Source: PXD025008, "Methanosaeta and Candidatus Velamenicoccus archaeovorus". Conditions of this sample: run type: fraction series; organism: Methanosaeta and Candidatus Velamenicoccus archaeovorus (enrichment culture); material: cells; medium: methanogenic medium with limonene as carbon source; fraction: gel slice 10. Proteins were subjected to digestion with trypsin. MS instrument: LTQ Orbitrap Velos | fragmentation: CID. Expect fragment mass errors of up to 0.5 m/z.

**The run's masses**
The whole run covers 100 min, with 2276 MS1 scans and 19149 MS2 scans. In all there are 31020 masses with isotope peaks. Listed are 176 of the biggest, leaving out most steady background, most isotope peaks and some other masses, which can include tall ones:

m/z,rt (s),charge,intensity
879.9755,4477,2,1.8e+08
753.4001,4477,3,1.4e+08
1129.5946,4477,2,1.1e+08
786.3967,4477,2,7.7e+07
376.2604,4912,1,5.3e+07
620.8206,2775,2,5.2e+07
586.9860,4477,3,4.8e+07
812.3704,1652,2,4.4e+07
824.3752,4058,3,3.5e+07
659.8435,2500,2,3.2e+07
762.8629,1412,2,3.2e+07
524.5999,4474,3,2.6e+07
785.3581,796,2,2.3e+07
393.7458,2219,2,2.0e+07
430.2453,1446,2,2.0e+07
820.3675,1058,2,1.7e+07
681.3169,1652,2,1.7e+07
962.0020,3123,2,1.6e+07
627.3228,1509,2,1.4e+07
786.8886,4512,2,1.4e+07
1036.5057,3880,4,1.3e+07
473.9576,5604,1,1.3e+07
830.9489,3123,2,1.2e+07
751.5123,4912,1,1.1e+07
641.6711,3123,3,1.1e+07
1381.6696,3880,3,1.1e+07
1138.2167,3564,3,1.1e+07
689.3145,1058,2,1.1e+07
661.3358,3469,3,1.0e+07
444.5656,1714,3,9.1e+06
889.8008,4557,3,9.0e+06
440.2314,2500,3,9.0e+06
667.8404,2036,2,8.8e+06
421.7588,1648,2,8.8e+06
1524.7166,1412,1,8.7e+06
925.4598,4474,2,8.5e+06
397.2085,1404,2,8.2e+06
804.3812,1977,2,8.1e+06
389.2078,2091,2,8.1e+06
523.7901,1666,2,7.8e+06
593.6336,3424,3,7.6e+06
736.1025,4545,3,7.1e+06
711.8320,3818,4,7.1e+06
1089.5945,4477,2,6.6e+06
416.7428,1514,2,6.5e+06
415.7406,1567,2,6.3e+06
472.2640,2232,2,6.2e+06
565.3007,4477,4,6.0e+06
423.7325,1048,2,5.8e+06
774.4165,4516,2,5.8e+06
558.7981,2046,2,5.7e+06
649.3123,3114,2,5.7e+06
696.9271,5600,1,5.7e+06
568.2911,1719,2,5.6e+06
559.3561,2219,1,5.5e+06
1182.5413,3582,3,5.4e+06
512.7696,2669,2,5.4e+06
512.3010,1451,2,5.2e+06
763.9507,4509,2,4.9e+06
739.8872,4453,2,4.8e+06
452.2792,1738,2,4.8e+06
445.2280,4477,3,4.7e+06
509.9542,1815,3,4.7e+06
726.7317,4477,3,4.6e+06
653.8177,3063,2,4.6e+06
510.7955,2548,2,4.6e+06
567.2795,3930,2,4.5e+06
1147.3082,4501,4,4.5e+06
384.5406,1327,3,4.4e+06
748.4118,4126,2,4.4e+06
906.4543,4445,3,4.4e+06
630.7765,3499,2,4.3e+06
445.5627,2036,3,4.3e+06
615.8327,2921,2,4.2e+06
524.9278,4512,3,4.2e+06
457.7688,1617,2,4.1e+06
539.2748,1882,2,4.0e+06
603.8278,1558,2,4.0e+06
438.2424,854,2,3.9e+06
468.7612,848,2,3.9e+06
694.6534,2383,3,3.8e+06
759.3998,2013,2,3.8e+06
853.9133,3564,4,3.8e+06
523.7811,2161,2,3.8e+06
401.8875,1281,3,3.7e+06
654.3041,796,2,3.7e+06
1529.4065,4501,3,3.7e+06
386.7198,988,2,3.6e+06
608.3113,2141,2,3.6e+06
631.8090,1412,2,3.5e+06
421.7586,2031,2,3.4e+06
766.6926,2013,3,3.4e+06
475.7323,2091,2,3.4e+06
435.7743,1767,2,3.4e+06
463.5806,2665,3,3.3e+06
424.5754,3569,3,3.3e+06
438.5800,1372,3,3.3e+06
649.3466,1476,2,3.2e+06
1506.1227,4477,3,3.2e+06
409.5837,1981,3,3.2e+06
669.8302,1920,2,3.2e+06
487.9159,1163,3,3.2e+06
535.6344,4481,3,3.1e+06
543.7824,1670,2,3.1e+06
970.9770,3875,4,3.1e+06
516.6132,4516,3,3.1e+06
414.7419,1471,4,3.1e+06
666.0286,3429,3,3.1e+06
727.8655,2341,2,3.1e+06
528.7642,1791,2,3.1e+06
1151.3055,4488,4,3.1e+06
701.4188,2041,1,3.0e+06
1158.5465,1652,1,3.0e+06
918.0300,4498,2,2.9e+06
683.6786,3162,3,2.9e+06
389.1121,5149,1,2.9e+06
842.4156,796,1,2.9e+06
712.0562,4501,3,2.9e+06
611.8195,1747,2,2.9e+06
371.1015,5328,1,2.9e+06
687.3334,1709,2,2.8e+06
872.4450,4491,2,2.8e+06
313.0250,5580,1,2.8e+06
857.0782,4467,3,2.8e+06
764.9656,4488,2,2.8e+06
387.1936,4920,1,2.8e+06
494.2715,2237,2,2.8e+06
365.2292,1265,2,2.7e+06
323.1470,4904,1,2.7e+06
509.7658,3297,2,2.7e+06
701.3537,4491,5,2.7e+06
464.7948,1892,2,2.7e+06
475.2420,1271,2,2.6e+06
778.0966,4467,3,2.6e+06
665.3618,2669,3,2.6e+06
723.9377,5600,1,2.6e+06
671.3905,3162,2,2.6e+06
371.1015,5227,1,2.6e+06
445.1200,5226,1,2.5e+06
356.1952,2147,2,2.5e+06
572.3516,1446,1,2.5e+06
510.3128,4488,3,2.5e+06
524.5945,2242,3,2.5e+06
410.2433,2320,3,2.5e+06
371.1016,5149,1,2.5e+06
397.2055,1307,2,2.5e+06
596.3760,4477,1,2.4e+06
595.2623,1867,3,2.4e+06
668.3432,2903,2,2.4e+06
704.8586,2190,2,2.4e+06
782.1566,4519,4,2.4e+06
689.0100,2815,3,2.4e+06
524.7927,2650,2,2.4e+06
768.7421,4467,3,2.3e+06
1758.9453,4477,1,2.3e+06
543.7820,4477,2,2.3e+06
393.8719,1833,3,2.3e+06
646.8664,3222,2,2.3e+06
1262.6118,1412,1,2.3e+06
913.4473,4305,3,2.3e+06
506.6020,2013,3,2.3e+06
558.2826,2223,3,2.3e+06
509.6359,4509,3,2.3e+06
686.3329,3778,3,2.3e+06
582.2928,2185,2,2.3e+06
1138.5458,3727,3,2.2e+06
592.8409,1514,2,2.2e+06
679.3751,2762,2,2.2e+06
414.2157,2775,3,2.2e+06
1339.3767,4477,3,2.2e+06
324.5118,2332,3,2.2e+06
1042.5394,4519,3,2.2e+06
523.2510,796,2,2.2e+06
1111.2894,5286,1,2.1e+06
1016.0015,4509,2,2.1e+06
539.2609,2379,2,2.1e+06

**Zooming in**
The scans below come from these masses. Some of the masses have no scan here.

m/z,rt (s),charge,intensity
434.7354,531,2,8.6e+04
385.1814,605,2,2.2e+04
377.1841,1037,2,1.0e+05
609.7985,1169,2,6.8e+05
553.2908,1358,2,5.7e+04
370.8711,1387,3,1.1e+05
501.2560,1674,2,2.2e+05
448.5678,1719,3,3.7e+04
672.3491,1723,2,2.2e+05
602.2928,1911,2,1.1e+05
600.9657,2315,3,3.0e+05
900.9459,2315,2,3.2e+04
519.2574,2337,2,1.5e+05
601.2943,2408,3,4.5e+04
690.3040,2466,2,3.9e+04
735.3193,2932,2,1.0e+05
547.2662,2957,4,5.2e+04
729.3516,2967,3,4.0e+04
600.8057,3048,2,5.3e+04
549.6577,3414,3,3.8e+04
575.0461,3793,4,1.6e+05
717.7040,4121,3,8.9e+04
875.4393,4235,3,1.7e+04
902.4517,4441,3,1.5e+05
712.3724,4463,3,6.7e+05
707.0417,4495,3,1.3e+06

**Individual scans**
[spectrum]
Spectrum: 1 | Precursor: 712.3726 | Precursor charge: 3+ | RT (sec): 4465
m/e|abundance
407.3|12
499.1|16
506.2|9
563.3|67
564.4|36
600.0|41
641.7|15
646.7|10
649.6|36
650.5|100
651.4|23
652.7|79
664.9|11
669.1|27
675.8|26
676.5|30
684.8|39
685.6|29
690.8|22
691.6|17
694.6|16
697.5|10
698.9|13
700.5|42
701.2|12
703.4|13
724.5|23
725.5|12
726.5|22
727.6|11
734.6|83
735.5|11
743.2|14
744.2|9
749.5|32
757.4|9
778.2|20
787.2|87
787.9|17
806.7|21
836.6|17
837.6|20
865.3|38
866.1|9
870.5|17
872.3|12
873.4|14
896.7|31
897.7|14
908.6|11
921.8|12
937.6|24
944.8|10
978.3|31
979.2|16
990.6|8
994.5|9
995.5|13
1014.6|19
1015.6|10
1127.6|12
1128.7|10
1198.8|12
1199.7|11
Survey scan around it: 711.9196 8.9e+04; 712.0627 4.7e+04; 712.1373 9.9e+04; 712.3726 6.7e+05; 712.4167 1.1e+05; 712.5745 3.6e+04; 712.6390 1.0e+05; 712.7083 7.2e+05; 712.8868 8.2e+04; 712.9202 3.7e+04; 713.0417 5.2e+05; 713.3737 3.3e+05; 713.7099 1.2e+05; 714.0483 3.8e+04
Match: IPETMNAISGLATSVSGVLM[Oxidation]K (high)
Fragment annotation: 407.3: y3; 506.2: y4; 563.3: y5; 749.5: y7; 836.6: y8; 937.6: y9; 757.4: b7; 870.5: b8; 1014.6: b10; 1127.6: b11; 1198.8: b12; 600.0: b12++; 787.2: b16++; 865.3: b18++; 921.8: b19++; 684.8: b14-H2O++; 734.6: b15-H2O++; 650.5: y6 or b13++; 1015.6: b10 isotope; 1128.7: b11 isotope

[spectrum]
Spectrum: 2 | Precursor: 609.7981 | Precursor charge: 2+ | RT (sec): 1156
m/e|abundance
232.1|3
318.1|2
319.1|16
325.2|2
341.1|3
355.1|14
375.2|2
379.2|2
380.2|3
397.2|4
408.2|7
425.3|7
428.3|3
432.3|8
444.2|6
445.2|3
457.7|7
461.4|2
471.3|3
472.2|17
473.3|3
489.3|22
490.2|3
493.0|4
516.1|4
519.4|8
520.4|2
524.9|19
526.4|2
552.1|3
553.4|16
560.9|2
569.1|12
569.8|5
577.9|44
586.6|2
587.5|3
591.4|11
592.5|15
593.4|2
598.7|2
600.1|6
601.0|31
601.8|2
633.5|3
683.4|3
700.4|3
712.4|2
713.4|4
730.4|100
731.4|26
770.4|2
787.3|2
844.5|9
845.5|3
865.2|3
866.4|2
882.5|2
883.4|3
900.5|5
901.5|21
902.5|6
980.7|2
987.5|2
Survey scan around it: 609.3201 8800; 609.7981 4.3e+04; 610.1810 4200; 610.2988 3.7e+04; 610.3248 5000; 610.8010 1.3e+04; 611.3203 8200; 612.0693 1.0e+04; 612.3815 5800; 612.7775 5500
Match: LGM[Oxidation]GNPNSLSGR (high)
Fragment annotation: 232.1: y2; 319.1: y3; 432.3: y4; 519.4: y5; 633.5: y6; 730.4: y7; 844.5: y8; 901.5: y9; 524.9: y10++; 553.4: y11++; 375.2: b4; 489.3: b5; 700.4: b7; 787.3: b8; 900.5: b9; 987.5: b10; 712.4: y7-H2O; 713.4: y7-NH3; 471.3: b5-H2O; 472.2: b5-NH3; 770.4: b8-NH3; 882.5: b9-H2O; 461.4: a5; 601.0: prec-H2O++; 473.3: b5-NH3 isotope; 490.2: b5 isotope; 520.4: y5 isotope; 731.4: y7 isotope; 845.5: y8 isotope; 902.5: y9 isotope

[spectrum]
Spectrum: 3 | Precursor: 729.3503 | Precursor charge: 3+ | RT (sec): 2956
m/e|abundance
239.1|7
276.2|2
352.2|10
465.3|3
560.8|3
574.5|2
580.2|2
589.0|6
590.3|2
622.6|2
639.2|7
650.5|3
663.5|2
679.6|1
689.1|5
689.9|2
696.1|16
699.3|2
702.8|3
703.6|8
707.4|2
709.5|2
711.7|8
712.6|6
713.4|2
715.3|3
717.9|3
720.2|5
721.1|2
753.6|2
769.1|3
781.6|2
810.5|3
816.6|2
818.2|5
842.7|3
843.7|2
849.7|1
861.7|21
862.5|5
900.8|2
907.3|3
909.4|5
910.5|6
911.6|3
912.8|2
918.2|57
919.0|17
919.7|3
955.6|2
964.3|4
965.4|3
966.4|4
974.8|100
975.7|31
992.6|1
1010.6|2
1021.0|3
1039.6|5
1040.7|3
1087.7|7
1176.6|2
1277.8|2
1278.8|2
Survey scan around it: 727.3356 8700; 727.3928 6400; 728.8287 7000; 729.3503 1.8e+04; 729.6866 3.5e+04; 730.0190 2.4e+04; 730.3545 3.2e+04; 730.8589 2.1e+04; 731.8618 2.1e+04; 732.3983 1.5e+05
Match: THILSEEVTHEEMFENLK (high)
Fragment annotation: 650.5: y5; 781.6: y6; 910.5: y7; 1039.6: y8; 589.0: y9++; 689.1: y11++; 753.6: y12++; 861.7: y14++; 918.2: y15++; 974.8: y16++; 696.1: y17+++; 239.1: b2; 352.2: b3; 465.3: b4; 810.5: b7; 1010.6: b9; 703.6: b12++; 769.1: b13++; 911.6: y7 isotope; 1040.7: y8 isotope

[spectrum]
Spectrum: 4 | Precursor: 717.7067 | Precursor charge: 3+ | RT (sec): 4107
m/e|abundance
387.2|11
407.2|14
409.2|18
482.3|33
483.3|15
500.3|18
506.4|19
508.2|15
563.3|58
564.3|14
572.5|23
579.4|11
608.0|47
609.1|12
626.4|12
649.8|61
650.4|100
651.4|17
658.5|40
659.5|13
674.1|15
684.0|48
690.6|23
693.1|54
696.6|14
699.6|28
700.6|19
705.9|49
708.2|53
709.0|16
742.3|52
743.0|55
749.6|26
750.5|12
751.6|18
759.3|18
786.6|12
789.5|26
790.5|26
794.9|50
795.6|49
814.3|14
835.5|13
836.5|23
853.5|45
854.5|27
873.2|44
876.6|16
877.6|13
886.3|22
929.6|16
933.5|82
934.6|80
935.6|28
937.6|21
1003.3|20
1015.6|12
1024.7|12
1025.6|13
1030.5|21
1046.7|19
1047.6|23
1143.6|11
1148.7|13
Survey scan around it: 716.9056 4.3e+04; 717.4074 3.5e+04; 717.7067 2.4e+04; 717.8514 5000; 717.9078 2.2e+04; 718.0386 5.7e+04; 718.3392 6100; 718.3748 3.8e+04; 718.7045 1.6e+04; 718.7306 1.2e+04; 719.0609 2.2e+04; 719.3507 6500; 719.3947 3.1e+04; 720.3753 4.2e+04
Against scan 1, the neutral mass is about 16.00 Da heavier. The peaks in common include that scan's y3, y4, y5, y7, y8 and y9. Shifted by that mass, divided by the ion's charge: that scan's b8 to 886.3, b10 to 1030.5, b11 to 1143.6, b12++ to 608.0, b16++ to 794.9.
Match: IPETM[Oxidation]NAISGLATSVSGVLM[Oxidation]K (high)
Fragment annotation: 407.2: y3; 506.4: y4; 563.3: y5; 650.4: y6; 749.6: y7; 836.5: y8; 937.6: y9; 886.3: b8; 1030.5: b10; 1143.6: b11; 572.5: b11++; 608.0: b12++; 658.5: b13++; 751.6: b15++; 794.9: b16++; 873.2: b18++; 929.6: b19++; 1003.3: b20++; 693.1: b14-H2O++; 564.3: y5 isotope; 651.4: y6 isotope; 750.5: y7 isotope

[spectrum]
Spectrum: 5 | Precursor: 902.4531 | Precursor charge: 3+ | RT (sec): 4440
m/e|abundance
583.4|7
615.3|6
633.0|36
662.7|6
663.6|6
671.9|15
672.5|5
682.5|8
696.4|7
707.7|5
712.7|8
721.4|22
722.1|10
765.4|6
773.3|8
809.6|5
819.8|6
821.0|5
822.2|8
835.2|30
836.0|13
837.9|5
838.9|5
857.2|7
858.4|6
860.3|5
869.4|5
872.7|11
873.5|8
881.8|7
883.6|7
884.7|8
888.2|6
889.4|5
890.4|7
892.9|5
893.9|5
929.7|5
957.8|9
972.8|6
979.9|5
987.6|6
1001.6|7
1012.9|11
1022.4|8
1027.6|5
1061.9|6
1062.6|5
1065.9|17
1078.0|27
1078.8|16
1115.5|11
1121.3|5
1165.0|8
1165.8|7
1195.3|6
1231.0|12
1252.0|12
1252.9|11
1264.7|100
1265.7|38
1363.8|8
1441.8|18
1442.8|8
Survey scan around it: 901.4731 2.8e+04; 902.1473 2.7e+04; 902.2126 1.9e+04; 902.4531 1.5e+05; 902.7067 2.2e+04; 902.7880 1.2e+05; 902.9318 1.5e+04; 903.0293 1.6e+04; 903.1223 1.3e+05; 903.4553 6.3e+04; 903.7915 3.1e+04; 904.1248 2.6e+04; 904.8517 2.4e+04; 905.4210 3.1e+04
Match: MDKVADDLVNQLVPDNELLSSYAR (high)
Fragment annotation: 583.4: y5; 696.4: y6; 809.6: y7; 1264.7: y11; 633.0: y11++; 1363.8: y12; 682.5: y12++; 987.6: b9; 671.9: b12++; 1441.8: b13; 721.4: b13++; 884.7: b16++; 1231.0: b22++; 1265.7: y11 isotope; 1442.8: b13 isotope

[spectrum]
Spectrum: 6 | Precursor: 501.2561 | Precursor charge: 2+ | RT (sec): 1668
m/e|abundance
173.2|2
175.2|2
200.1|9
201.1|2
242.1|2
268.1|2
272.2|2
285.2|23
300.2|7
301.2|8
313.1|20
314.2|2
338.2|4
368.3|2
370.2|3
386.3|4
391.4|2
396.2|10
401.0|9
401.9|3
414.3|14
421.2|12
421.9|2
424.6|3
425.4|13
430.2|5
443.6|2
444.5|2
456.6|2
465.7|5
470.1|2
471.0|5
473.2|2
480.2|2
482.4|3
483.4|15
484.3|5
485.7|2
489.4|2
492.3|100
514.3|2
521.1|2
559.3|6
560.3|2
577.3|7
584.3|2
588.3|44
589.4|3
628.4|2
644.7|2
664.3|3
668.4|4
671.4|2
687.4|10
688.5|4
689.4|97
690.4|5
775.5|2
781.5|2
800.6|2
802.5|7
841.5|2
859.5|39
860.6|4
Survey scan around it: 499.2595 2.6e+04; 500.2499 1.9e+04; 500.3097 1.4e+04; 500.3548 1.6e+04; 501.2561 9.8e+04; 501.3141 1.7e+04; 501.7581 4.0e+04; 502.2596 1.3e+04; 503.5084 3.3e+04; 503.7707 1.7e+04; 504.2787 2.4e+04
Match: AAGLTYSYR (high)
Fragment annotation: 175.2: y1; 338.2: y2; 425.4: y3; 588.3: y4; 689.4: y5; 802.5: y6; 859.5: y7; 430.2: y7++; 200.1: b3; 313.1: b4; 414.3: b5; 577.3: b6; 664.3: b7; 421.2: y7-H2O++; 396.2: b5-H2O; 559.3: b6-H2O; 386.3: a5; 492.3: prec-H2O++; 560.3: b6-H2O isotope; 589.4: y4 isotope; 690.4: y5 isotope; 860.6: y7 isotope

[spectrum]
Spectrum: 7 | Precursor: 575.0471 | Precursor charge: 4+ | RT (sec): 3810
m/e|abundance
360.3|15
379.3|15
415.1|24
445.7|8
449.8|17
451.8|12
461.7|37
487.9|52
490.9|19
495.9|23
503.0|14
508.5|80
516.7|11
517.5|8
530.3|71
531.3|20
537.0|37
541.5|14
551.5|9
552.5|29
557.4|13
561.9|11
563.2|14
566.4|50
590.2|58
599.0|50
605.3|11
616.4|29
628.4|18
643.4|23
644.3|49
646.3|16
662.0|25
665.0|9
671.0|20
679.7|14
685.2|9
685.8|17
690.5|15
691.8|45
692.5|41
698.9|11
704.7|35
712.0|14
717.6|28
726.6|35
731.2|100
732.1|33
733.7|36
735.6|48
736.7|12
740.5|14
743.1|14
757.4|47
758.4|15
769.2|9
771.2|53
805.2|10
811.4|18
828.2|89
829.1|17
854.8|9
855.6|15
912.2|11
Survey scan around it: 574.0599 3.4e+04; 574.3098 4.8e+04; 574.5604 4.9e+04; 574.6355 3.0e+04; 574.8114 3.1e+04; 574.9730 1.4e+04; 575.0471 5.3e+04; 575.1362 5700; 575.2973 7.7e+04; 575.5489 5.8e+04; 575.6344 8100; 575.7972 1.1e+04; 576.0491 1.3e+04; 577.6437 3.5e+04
Match: GKDLSHIIGGFAWSANLDGNPK (high)
Fragment annotation: 415.1: y4; 530.3: y5; 643.4: y6; 757.4: y7; 704.7: y20+++; 563.2: b11++; 599.0: b12++; 691.8: b13++; 735.6: b14++; 771.2: b15++; 461.7: b13+++ or b9++; 828.2: y8 or b16++; 531.3: y5 isotope; 758.4: y7 isotope

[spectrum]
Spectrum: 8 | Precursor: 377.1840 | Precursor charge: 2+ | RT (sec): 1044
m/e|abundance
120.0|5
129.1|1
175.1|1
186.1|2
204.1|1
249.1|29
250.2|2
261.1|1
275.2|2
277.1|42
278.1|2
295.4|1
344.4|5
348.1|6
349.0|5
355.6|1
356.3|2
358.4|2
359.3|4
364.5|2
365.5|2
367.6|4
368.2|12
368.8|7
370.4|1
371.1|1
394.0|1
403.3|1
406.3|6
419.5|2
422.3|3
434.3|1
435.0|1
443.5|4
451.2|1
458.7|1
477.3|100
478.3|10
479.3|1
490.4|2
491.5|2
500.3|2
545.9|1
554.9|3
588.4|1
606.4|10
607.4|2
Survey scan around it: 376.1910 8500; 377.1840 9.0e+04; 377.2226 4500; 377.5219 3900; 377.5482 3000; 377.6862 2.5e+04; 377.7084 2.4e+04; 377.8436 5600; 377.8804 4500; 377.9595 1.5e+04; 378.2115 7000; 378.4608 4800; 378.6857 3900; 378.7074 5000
Match: FEAMAGK (high)
Fragment annotation: 275.2: y3; 406.3: y4; 477.3: y5; 606.4: y6; 277.1: b2; 348.1: b3; 186.1: y2-H2O; 249.1: a2; 368.2: prec-H2O++; 478.3: y5 isotope

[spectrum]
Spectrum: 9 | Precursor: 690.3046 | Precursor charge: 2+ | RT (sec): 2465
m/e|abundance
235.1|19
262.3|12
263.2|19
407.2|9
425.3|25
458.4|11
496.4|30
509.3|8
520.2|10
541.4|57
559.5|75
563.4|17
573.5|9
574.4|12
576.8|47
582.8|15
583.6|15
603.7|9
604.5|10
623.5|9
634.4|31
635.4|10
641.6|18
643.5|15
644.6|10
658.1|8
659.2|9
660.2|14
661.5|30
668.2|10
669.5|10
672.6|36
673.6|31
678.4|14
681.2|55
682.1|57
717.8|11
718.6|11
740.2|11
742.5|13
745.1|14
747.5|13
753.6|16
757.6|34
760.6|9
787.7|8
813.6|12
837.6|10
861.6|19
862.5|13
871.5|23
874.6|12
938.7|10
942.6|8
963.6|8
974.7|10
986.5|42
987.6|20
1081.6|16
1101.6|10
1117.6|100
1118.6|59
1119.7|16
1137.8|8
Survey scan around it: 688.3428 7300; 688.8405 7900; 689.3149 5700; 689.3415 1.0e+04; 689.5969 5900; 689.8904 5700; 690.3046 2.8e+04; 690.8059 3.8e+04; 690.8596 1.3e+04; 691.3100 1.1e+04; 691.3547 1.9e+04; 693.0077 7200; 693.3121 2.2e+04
Match: YVMDNNFAYSR (high)
Fragment annotation: 262.3: y2; 425.3: y3; 496.4: y4; 643.5: y5; 757.6: y6; 871.5: y7; 986.5: y8; 1117.6: y9; 559.5: y9++; 263.2: b2; 509.3: b4; 1101.6: b9-NH3; 681.2: prec-H2O++; 987.6: y8 isotope

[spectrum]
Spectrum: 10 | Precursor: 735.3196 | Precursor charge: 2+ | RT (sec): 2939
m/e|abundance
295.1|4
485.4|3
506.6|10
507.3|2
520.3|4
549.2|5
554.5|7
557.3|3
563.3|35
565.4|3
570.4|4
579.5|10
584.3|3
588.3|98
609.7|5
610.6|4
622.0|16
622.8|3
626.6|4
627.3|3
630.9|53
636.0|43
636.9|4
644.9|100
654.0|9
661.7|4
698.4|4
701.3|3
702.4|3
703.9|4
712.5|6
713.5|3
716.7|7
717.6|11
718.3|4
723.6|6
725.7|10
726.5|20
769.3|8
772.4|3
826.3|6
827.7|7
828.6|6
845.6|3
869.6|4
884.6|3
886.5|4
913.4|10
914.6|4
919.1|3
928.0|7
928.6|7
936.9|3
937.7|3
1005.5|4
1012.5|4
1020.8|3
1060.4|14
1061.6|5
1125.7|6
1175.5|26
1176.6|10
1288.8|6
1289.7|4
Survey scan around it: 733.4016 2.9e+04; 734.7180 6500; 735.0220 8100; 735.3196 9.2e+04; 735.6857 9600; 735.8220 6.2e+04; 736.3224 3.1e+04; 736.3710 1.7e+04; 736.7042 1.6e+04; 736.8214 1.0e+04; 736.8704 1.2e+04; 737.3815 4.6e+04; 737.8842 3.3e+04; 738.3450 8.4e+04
Match: YPGEHNAGSFDLY (high)
Fragment annotation: 295.1: y2; 557.3: y4; 701.3: y6; 772.4: y7; 886.5: y8; 654.0: y12++; 584.3: b5; 698.4: b6; 769.3: b7; 826.3: b8; 913.4: b9; 1060.4: b10; 1175.5: b11; 588.3: b11++; 627.3: y5-NH3; 1005.5: y9-H2O; 579.5: b11-H2O++; 636.0: b12-H2O++; 644.9: b12++ or y12-H2O++; 726.5: prec-H2O++; 914.6: b9 isotope; 1061.6: b10 isotope; 1176.6: b11 isotope

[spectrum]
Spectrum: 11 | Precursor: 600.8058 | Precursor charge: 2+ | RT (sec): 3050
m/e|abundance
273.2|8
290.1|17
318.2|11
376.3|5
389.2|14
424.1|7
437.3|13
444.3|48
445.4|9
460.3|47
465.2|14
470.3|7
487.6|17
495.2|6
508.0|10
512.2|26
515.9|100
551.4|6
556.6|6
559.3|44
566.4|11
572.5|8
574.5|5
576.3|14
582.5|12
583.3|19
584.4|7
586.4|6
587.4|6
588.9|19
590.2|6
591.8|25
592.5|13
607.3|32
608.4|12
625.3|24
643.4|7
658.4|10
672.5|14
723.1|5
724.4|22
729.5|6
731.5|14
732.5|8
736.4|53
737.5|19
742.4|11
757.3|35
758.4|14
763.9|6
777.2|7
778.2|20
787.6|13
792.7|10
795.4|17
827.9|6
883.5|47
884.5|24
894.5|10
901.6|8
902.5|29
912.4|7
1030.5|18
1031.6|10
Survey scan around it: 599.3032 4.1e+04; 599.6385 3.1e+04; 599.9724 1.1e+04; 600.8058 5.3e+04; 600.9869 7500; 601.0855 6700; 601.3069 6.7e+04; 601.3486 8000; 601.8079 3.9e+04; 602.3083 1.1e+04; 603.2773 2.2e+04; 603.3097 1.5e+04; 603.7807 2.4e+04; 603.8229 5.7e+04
Match: VAFFEYPATR (high)
Fragment annotation: 444.3: y4; 607.3: y5; 736.4: y6; 883.5: y7; 1030.5: y8; 515.9: y8++; 551.4: y9++; 318.2: b3; 465.2: b4; 757.3: b6; 576.3: b5-H2O; 437.3: a4; 566.4: a5; 591.8: prec-H2O++; 445.4: y4 isotope; 608.4: y5 isotope; 737.5: y6 isotope; 758.4: b6 isotope; 884.5: y7 isotope; 1031.6: y8 isotope

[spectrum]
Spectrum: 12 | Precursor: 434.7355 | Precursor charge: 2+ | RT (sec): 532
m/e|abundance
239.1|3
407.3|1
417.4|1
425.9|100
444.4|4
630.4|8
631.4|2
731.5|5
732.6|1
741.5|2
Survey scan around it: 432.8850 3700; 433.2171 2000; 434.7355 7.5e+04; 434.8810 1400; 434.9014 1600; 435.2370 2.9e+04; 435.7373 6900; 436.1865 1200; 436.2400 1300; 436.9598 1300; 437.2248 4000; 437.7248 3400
Match: HTADVAVR (fairly high)
Fragment annotation: 444.4: y4; 630.4: y6; 731.5: y7; 239.1: b2; 407.3: b4-H2O; 425.9: prec-H2O++; 631.4: y6 isotope; 732.6: y7 isotope

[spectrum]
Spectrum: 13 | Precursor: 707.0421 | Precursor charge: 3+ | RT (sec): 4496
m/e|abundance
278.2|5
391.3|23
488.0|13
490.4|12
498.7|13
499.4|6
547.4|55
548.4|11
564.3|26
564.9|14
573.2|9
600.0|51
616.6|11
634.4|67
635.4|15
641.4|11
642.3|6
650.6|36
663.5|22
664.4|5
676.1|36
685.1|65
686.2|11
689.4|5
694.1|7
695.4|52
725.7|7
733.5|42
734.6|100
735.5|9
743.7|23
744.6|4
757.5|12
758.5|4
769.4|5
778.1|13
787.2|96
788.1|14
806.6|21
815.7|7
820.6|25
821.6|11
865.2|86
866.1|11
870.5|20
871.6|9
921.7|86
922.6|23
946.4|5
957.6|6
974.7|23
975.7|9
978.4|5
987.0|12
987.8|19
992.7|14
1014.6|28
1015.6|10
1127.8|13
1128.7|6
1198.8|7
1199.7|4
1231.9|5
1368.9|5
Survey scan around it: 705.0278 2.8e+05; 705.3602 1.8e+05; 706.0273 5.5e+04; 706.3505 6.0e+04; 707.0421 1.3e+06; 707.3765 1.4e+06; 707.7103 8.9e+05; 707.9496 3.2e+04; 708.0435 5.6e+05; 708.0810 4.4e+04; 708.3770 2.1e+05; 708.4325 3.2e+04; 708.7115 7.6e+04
Compared with scan 1, this peptide measures about 15.99 Da lighter. The peaks in common include scan 1's b7, b8, b10, b11, b12, b12++, b16++ and b18++. Shifted by that mass: scan 1's y3 to 391.3, y4 to 490.4, y5 to 547.4, y7 to 733.5, y8 to 820.6.
Match: IPETMNAISGLATSVSGVLMK (high)
Fragment annotation: 278.2: y2; 391.3: y3; 490.4: y4; 547.4: y5; 634.4: y6; 733.5: y7; 820.6: y8; 992.7: y10; 757.5: b7; 870.5: b8; 957.6: b9; 1014.6: b10; 1127.8: b11; 564.3: b11++; 1198.8: b12; 600.0: b12++; 650.6: b13++; 694.1: b14++; 743.7: b15++; 787.2: b16++; 815.7: b17++; 865.2: b18++; 987.0: b20++; 974.7: y10-H2O; 488.0: y10-H2O++; 616.6: y13-H2O++; 641.4: b13-H2O++; 685.1: b14-H2O++; 734.6: b15-H2O++; 778.1: b16-H2O++; 806.6: b17-H2O++; 921.7: y9 or b19++; 548.4: y5 isotope; 635.4: y6 isotope; 758.5: b7 isotope; 821.6: y8 isotope; 871.6: b8 isotope; 975.7: y10-H2O isotope; 1015.6: b10 isotope; 1128.7: b11 isotope; 1199.7: b12 isotope

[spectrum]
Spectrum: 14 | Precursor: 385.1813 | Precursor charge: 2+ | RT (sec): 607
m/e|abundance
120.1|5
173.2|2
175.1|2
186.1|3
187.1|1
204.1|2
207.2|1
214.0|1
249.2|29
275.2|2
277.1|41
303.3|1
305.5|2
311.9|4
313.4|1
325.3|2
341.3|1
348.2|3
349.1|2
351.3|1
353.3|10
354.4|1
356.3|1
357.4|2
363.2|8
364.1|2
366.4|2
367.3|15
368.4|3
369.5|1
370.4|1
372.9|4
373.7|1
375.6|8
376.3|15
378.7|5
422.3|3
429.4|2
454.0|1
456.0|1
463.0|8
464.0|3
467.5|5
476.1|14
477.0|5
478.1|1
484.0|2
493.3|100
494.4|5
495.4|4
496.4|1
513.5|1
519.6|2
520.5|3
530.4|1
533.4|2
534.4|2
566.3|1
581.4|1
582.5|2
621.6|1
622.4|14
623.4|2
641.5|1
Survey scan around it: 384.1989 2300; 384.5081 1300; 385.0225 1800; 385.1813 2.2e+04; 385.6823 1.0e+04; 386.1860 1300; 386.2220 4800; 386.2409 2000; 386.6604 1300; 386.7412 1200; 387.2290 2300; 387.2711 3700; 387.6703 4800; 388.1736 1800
Relative to scan 8, this peptide measures about 15.99 Da heavier. The peaks in common include that scan's b2, b3 and y3. Shifted by that mass: that scan's y4 to 422.3, y5 to 493.3, y6 to 622.4.
Match: FEAM[Oxidation]AGK (high)
Fragment annotation: 275.2: y3; 422.3: y4; 493.3: y5; 622.4: y6; 277.1: b2; 348.2: b3; 186.1: y2-H2O; 249.2: a2; 376.3: prec-H2O++; 494.4: y5 isotope

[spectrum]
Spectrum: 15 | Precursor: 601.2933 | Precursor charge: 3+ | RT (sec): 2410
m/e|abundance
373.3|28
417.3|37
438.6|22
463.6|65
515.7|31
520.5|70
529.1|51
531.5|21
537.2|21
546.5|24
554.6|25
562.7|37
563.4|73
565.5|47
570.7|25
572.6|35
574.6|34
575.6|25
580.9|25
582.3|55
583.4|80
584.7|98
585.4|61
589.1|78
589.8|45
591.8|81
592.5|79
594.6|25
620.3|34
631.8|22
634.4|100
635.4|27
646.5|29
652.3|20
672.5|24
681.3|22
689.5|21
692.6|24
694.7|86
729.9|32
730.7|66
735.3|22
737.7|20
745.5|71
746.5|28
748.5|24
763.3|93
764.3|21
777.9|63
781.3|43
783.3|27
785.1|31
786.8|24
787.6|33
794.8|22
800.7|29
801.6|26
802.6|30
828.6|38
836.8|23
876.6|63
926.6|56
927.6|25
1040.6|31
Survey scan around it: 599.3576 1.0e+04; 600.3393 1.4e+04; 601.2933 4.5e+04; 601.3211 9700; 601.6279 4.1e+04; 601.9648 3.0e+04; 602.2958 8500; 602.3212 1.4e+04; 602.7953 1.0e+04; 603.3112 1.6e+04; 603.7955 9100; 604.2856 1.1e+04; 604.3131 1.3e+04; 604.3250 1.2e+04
Match: KLPSGYVMYEAN[Deamidated]DVSK (fairly high)
Fragment annotation: 563.4: y5; 634.4: y6; 926.6: y8; 781.3: y14++; 646.5: b6; 745.5: b7; 373.3: b7++; 876.6: b8; 520.5: b9++; 620.3: b11++; 735.3: b13++; 785.1: b14++; 828.6: b15++; 635.4: y6 isotope; 927.6: y8 isotope

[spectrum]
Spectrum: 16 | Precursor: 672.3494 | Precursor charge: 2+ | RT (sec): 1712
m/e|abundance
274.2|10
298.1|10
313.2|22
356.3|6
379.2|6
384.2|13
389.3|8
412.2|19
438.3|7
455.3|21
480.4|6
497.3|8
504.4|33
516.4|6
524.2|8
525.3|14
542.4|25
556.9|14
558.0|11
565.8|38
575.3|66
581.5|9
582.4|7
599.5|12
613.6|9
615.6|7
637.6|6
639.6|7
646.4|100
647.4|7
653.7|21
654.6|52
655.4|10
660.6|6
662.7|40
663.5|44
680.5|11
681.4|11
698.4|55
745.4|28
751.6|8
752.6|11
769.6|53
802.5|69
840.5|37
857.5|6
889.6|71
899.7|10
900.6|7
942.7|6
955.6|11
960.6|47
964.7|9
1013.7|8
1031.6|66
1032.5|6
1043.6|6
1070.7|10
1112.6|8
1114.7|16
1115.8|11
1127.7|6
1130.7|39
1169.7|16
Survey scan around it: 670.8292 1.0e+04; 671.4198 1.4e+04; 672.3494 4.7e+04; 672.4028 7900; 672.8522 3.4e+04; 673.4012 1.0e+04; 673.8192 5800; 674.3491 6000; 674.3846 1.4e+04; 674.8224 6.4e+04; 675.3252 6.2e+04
Match: NVVAASGVAADDVR (high)
Fragment annotation: 274.2: y2; 389.3: y3; 504.4: y4; 575.3: y5; 646.4: y6; 745.4: y7; 802.5: y8; 889.6: y9; 960.6: y10; 1031.6: y11; 516.4: y11++; 1130.7: y12; 565.8: y12++; 615.6: y13++; 313.2: b3; 384.2: b4; 455.3: b5; 542.4: b6; 599.5: b7; 698.4: b8; 769.6: b9; 840.5: b10; 955.6: b11; 1070.7: b12; 1169.7: b13; 1112.6: y12-H2O; 556.9: y12-H2O++; 438.3: b5-NH3; 524.2: b6-H2O; 525.3: b6-NH3; 581.5: b7-H2O; 680.5: b8-H2O; 681.4: b8-NH3; 356.3: a4; 663.5: prec-H2O++; 647.4: y6 isotope; 1032.5: y11 isotope

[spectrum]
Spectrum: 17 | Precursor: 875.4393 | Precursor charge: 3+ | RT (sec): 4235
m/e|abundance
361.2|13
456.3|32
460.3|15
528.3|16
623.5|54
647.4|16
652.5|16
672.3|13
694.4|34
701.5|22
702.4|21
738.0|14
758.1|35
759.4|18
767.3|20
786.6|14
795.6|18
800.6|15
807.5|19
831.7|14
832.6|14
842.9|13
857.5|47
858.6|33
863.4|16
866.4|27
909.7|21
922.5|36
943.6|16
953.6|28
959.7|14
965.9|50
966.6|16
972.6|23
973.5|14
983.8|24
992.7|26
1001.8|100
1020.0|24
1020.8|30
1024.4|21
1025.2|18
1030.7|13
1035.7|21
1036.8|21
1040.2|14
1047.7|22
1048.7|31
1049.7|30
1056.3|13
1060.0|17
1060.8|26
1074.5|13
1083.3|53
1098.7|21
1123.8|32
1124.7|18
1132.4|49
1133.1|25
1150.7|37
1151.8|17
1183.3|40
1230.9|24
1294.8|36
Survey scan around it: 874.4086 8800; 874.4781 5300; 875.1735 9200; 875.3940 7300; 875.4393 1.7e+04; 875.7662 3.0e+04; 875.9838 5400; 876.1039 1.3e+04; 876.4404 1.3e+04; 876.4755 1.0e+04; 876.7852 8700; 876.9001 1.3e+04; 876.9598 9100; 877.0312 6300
Match: WNQVGSSNSNATDIDLDLAYVTLK (fairly high)
Fragment annotation: 361.2: y3; 460.3: y4; 623.5: y5; 694.4: y6; 807.5: y7; 922.5: y8; 1035.7: y9; 1150.7: y10; 1020.8: y19++; 1098.7: y21++; 528.3: b4; 672.3: b6; 1074.5: b10; 738.0: b14++; 795.6: b15++; 909.7: b17++; 965.9: b18++; 1001.8: b19++; 1083.3: b20++; 1132.4: b21++; 1183.3: b22++; 786.6: b15-H2O++; 992.7: b19-H2O++; 1123.8: b21-H2O++; 1230.9: b23-H2O++; 1151.8: y10 isotope

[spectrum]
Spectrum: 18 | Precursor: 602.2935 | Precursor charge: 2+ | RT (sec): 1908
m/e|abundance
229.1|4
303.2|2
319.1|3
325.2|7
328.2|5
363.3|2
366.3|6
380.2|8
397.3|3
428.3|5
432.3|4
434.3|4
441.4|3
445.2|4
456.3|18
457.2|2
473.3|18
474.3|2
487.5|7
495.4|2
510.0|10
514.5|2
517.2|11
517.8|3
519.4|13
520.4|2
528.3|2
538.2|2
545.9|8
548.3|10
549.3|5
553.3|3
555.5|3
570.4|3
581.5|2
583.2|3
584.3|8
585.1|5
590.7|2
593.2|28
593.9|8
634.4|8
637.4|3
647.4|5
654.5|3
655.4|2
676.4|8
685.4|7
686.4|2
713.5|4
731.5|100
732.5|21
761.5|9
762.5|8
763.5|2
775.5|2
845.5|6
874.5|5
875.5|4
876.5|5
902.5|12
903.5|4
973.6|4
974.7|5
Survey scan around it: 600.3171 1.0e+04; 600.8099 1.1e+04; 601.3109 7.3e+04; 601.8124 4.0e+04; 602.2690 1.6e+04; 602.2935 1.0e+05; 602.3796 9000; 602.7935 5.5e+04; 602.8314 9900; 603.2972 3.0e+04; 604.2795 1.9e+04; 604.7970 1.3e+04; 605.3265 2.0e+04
Compared with scan 2, this peptide measures about 15.01 Da lighter. Shared peaks include scan 2's y4 and y5. Shifted by that mass, divided by the ion's charge: scan 2's b7 to 685.4, y11++ to 545.9.
Match: LGMGNPN[Deamidated]SLSGR (high)
Fragment annotation: 432.3: y4; 519.4: y5; 634.4: y6; 731.5: y7; 366.3: y7++; 845.5: y8; 902.5: y9; 545.9: y11++; 473.3: b5; 570.4: b6; 685.4: b7; 713.5: y7-H2O; 456.3: b5-NH3; 553.3: b6-NH3; 445.2: a5; 593.2: prec-H2O++; 457.2: b5-NH3 isotope; 474.3: b5 isotope; 520.4: y5 isotope; 686.4: b7 isotope; 732.5: y7 isotope; 903.5: y9 isotope

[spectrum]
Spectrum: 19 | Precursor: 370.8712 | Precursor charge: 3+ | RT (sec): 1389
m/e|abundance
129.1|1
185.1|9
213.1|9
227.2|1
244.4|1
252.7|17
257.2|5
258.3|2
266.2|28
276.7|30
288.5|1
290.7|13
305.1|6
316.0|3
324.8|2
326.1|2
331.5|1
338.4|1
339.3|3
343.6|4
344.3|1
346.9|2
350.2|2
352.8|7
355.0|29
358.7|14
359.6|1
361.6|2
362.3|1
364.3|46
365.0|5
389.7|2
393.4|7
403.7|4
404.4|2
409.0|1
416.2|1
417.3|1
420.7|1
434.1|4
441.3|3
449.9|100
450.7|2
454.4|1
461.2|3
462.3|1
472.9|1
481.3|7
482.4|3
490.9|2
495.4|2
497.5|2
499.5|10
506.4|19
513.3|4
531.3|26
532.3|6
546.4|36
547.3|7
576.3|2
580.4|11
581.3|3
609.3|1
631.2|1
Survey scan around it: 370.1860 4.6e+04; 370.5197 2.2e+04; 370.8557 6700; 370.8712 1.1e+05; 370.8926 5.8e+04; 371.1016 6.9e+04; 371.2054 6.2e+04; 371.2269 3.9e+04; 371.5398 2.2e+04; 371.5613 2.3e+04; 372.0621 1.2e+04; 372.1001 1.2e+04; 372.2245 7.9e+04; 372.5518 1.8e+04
Match: VLHVMPETGK (high)
Fragment annotation: 305.1: y3; 434.1: y4; 531.3: y5; 266.2: y5++; 449.9: y8++; 506.4: y9++; 213.1: b2; 350.2: b3; 580.4: b5; 290.7: b5++; 339.3: b6++; 185.1: a2; 532.3: y5 isotope; 581.3: b5 isotope

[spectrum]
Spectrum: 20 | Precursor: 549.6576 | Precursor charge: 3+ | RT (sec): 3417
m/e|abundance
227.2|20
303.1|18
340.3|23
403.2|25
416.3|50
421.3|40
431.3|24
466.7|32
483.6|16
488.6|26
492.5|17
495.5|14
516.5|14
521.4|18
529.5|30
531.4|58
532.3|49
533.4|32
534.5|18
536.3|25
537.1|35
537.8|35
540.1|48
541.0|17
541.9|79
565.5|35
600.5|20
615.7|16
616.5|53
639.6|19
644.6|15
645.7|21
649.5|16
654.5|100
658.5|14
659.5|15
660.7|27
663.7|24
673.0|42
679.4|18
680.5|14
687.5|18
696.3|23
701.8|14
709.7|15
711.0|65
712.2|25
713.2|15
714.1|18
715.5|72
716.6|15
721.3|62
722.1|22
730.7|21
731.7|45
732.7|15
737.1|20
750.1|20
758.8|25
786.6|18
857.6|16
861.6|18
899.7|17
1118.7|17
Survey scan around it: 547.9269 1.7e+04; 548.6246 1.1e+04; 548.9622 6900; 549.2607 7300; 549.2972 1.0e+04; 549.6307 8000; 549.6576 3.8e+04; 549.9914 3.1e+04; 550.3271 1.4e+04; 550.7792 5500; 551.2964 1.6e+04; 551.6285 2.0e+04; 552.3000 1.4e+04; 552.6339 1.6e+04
Match: LLLPQPQAAGEILQR (high)
Fragment annotation: 303.1: y2; 416.3: y3; 529.5: y4; 658.5: y5; 715.5: y6; 786.6: y7; 857.6: y8; 541.9: y10++; 654.5: y12++; 711.0: y13++; 227.2: b2; 340.3: b3; 565.5: b5; 861.6: b8; 431.3: b8++; 466.7: b9++; 495.5: b10++; 1118.7: b11; 616.5: b12++; 673.0: b13++; 737.1: b14++; 716.6: y6 isotope

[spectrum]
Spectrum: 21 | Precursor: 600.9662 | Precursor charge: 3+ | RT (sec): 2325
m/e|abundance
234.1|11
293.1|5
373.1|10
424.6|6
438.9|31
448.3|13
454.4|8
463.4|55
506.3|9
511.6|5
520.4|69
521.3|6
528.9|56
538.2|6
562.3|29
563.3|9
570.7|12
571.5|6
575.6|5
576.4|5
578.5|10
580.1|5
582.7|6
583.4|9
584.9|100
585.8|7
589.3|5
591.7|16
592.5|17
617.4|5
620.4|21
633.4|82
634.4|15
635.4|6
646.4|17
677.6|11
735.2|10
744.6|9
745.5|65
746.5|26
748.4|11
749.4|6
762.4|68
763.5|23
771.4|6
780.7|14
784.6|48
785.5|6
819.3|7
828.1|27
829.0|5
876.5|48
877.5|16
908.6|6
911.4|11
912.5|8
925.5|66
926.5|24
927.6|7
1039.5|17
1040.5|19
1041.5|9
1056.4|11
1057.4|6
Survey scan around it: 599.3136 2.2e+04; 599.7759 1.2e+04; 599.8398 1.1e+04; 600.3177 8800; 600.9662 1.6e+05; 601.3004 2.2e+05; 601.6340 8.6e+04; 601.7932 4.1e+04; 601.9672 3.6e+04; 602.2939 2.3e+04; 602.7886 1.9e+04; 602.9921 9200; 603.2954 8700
Against scan 15, this peptide measures about 0.98 Da lighter. Recurring here: that scan's b6, b7, b8, b9++, b11++ and b13++.
Match: KLPSGYVMYEANDVSK (high)
Fragment annotation: 234.1: y2; 448.3: y4; 562.3: y5; 633.4: y6; 762.4: y7; 925.5: y8; 463.4: y8++; 1056.4: y9; 528.9: y9++; 578.5: y10++; 780.7: y14++; 646.4: b6; 745.5: b7; 876.5: b8; 438.9: b8++; 520.4: b9++; 584.9: b10++; 620.4: b11++; 677.6: b12++; 735.2: b13++; 784.6: b14++; 454.4: y8-H2O++; 771.4: y14-H2O++; 828.1: b15++ or y15-H2O++; 1039.5: b9 or y9-NH3; 563.3: y5 isotope; 634.4: y6 isotope; 746.5: b7 isotope; 763.5: y7 isotope; 877.5: b8 isotope; 926.5: y8 isotope; 1057.4: y9 isotope

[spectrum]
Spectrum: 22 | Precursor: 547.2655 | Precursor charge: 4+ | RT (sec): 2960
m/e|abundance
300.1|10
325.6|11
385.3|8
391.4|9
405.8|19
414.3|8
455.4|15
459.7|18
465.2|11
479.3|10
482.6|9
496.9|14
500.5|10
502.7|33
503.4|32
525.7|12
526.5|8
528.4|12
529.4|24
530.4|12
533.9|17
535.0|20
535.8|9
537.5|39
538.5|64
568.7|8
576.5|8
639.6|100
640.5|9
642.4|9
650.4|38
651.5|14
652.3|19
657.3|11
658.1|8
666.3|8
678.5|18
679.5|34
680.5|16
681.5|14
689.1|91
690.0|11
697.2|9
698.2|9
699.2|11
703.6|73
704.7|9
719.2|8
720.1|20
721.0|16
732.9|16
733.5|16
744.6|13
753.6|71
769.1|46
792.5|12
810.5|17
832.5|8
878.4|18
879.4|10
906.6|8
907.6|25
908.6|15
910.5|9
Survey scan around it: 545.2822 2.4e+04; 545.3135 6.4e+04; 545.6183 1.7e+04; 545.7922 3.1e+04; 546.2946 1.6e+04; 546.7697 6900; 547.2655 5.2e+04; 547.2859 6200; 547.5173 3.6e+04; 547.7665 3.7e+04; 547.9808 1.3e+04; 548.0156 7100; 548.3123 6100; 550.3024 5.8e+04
Same neutral mass as scan 3, at another charge and at about the same time. Recurring here: scan 3's b4, b7, b12++, b13++, y5, y7, y11++ and y12++.
Match: THILSEEVTHEEMFENLK (high)
Fragment annotation: 503.4: y4; 650.4: y5; 910.5: y7; 639.6: y10++; 689.1: y11++; 753.6: y12++; 502.7: y12+++; 465.2: b4; 810.5: b7; 405.8: b7++; 455.4: b8++; 703.6: b12++; 769.1: b13++; 792.5: b7-H2O; 651.5: y5 isotope

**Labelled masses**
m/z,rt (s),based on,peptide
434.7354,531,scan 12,HTADVAVR
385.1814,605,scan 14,FEAM[Oxidation]AGK
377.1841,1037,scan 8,FEAMAGK
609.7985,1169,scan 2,LGM[Oxidation]GNPNSLSGR
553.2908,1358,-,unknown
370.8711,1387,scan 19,VLHVMPETGK
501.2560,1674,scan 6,AAGLTYSYR
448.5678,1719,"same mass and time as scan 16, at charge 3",NVVAASGVAADDVR
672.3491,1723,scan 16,NVVAASGVAADDVR
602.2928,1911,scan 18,LGMGNPN[Deamidated]SLSGR
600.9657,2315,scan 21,KLPSGYVMYEANDVSK
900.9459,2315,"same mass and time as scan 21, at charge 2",KLPSGYVMYEANDVSK
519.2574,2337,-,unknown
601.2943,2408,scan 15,KLPSGYVMYEAN[Deamidated]DVSK
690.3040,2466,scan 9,YVMDNNFAYSR
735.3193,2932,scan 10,YPGEHNAGSFDLY
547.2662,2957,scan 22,THILSEEVTHEEMFENLK
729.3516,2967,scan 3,THILSEEVTHEEMFENLK
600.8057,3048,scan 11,VAFFEYPATR
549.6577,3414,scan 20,LLLPQPQAAGEILQR
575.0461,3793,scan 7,GKDLSHIIGGFAWSANLDGNPK
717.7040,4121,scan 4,IPETM[Oxidation]NAISGLATSVSGVLM[Oxidation]K
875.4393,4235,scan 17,WNQVGSSNSNATDIDLDLAYVTLK
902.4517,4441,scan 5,MDKVADDLVNQLVPDNELLSSYAR
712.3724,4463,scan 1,IPETMNAISGLATSVSGVLM[Oxidation]K
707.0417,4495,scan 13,IPETMNAISGLATSVSGVLMK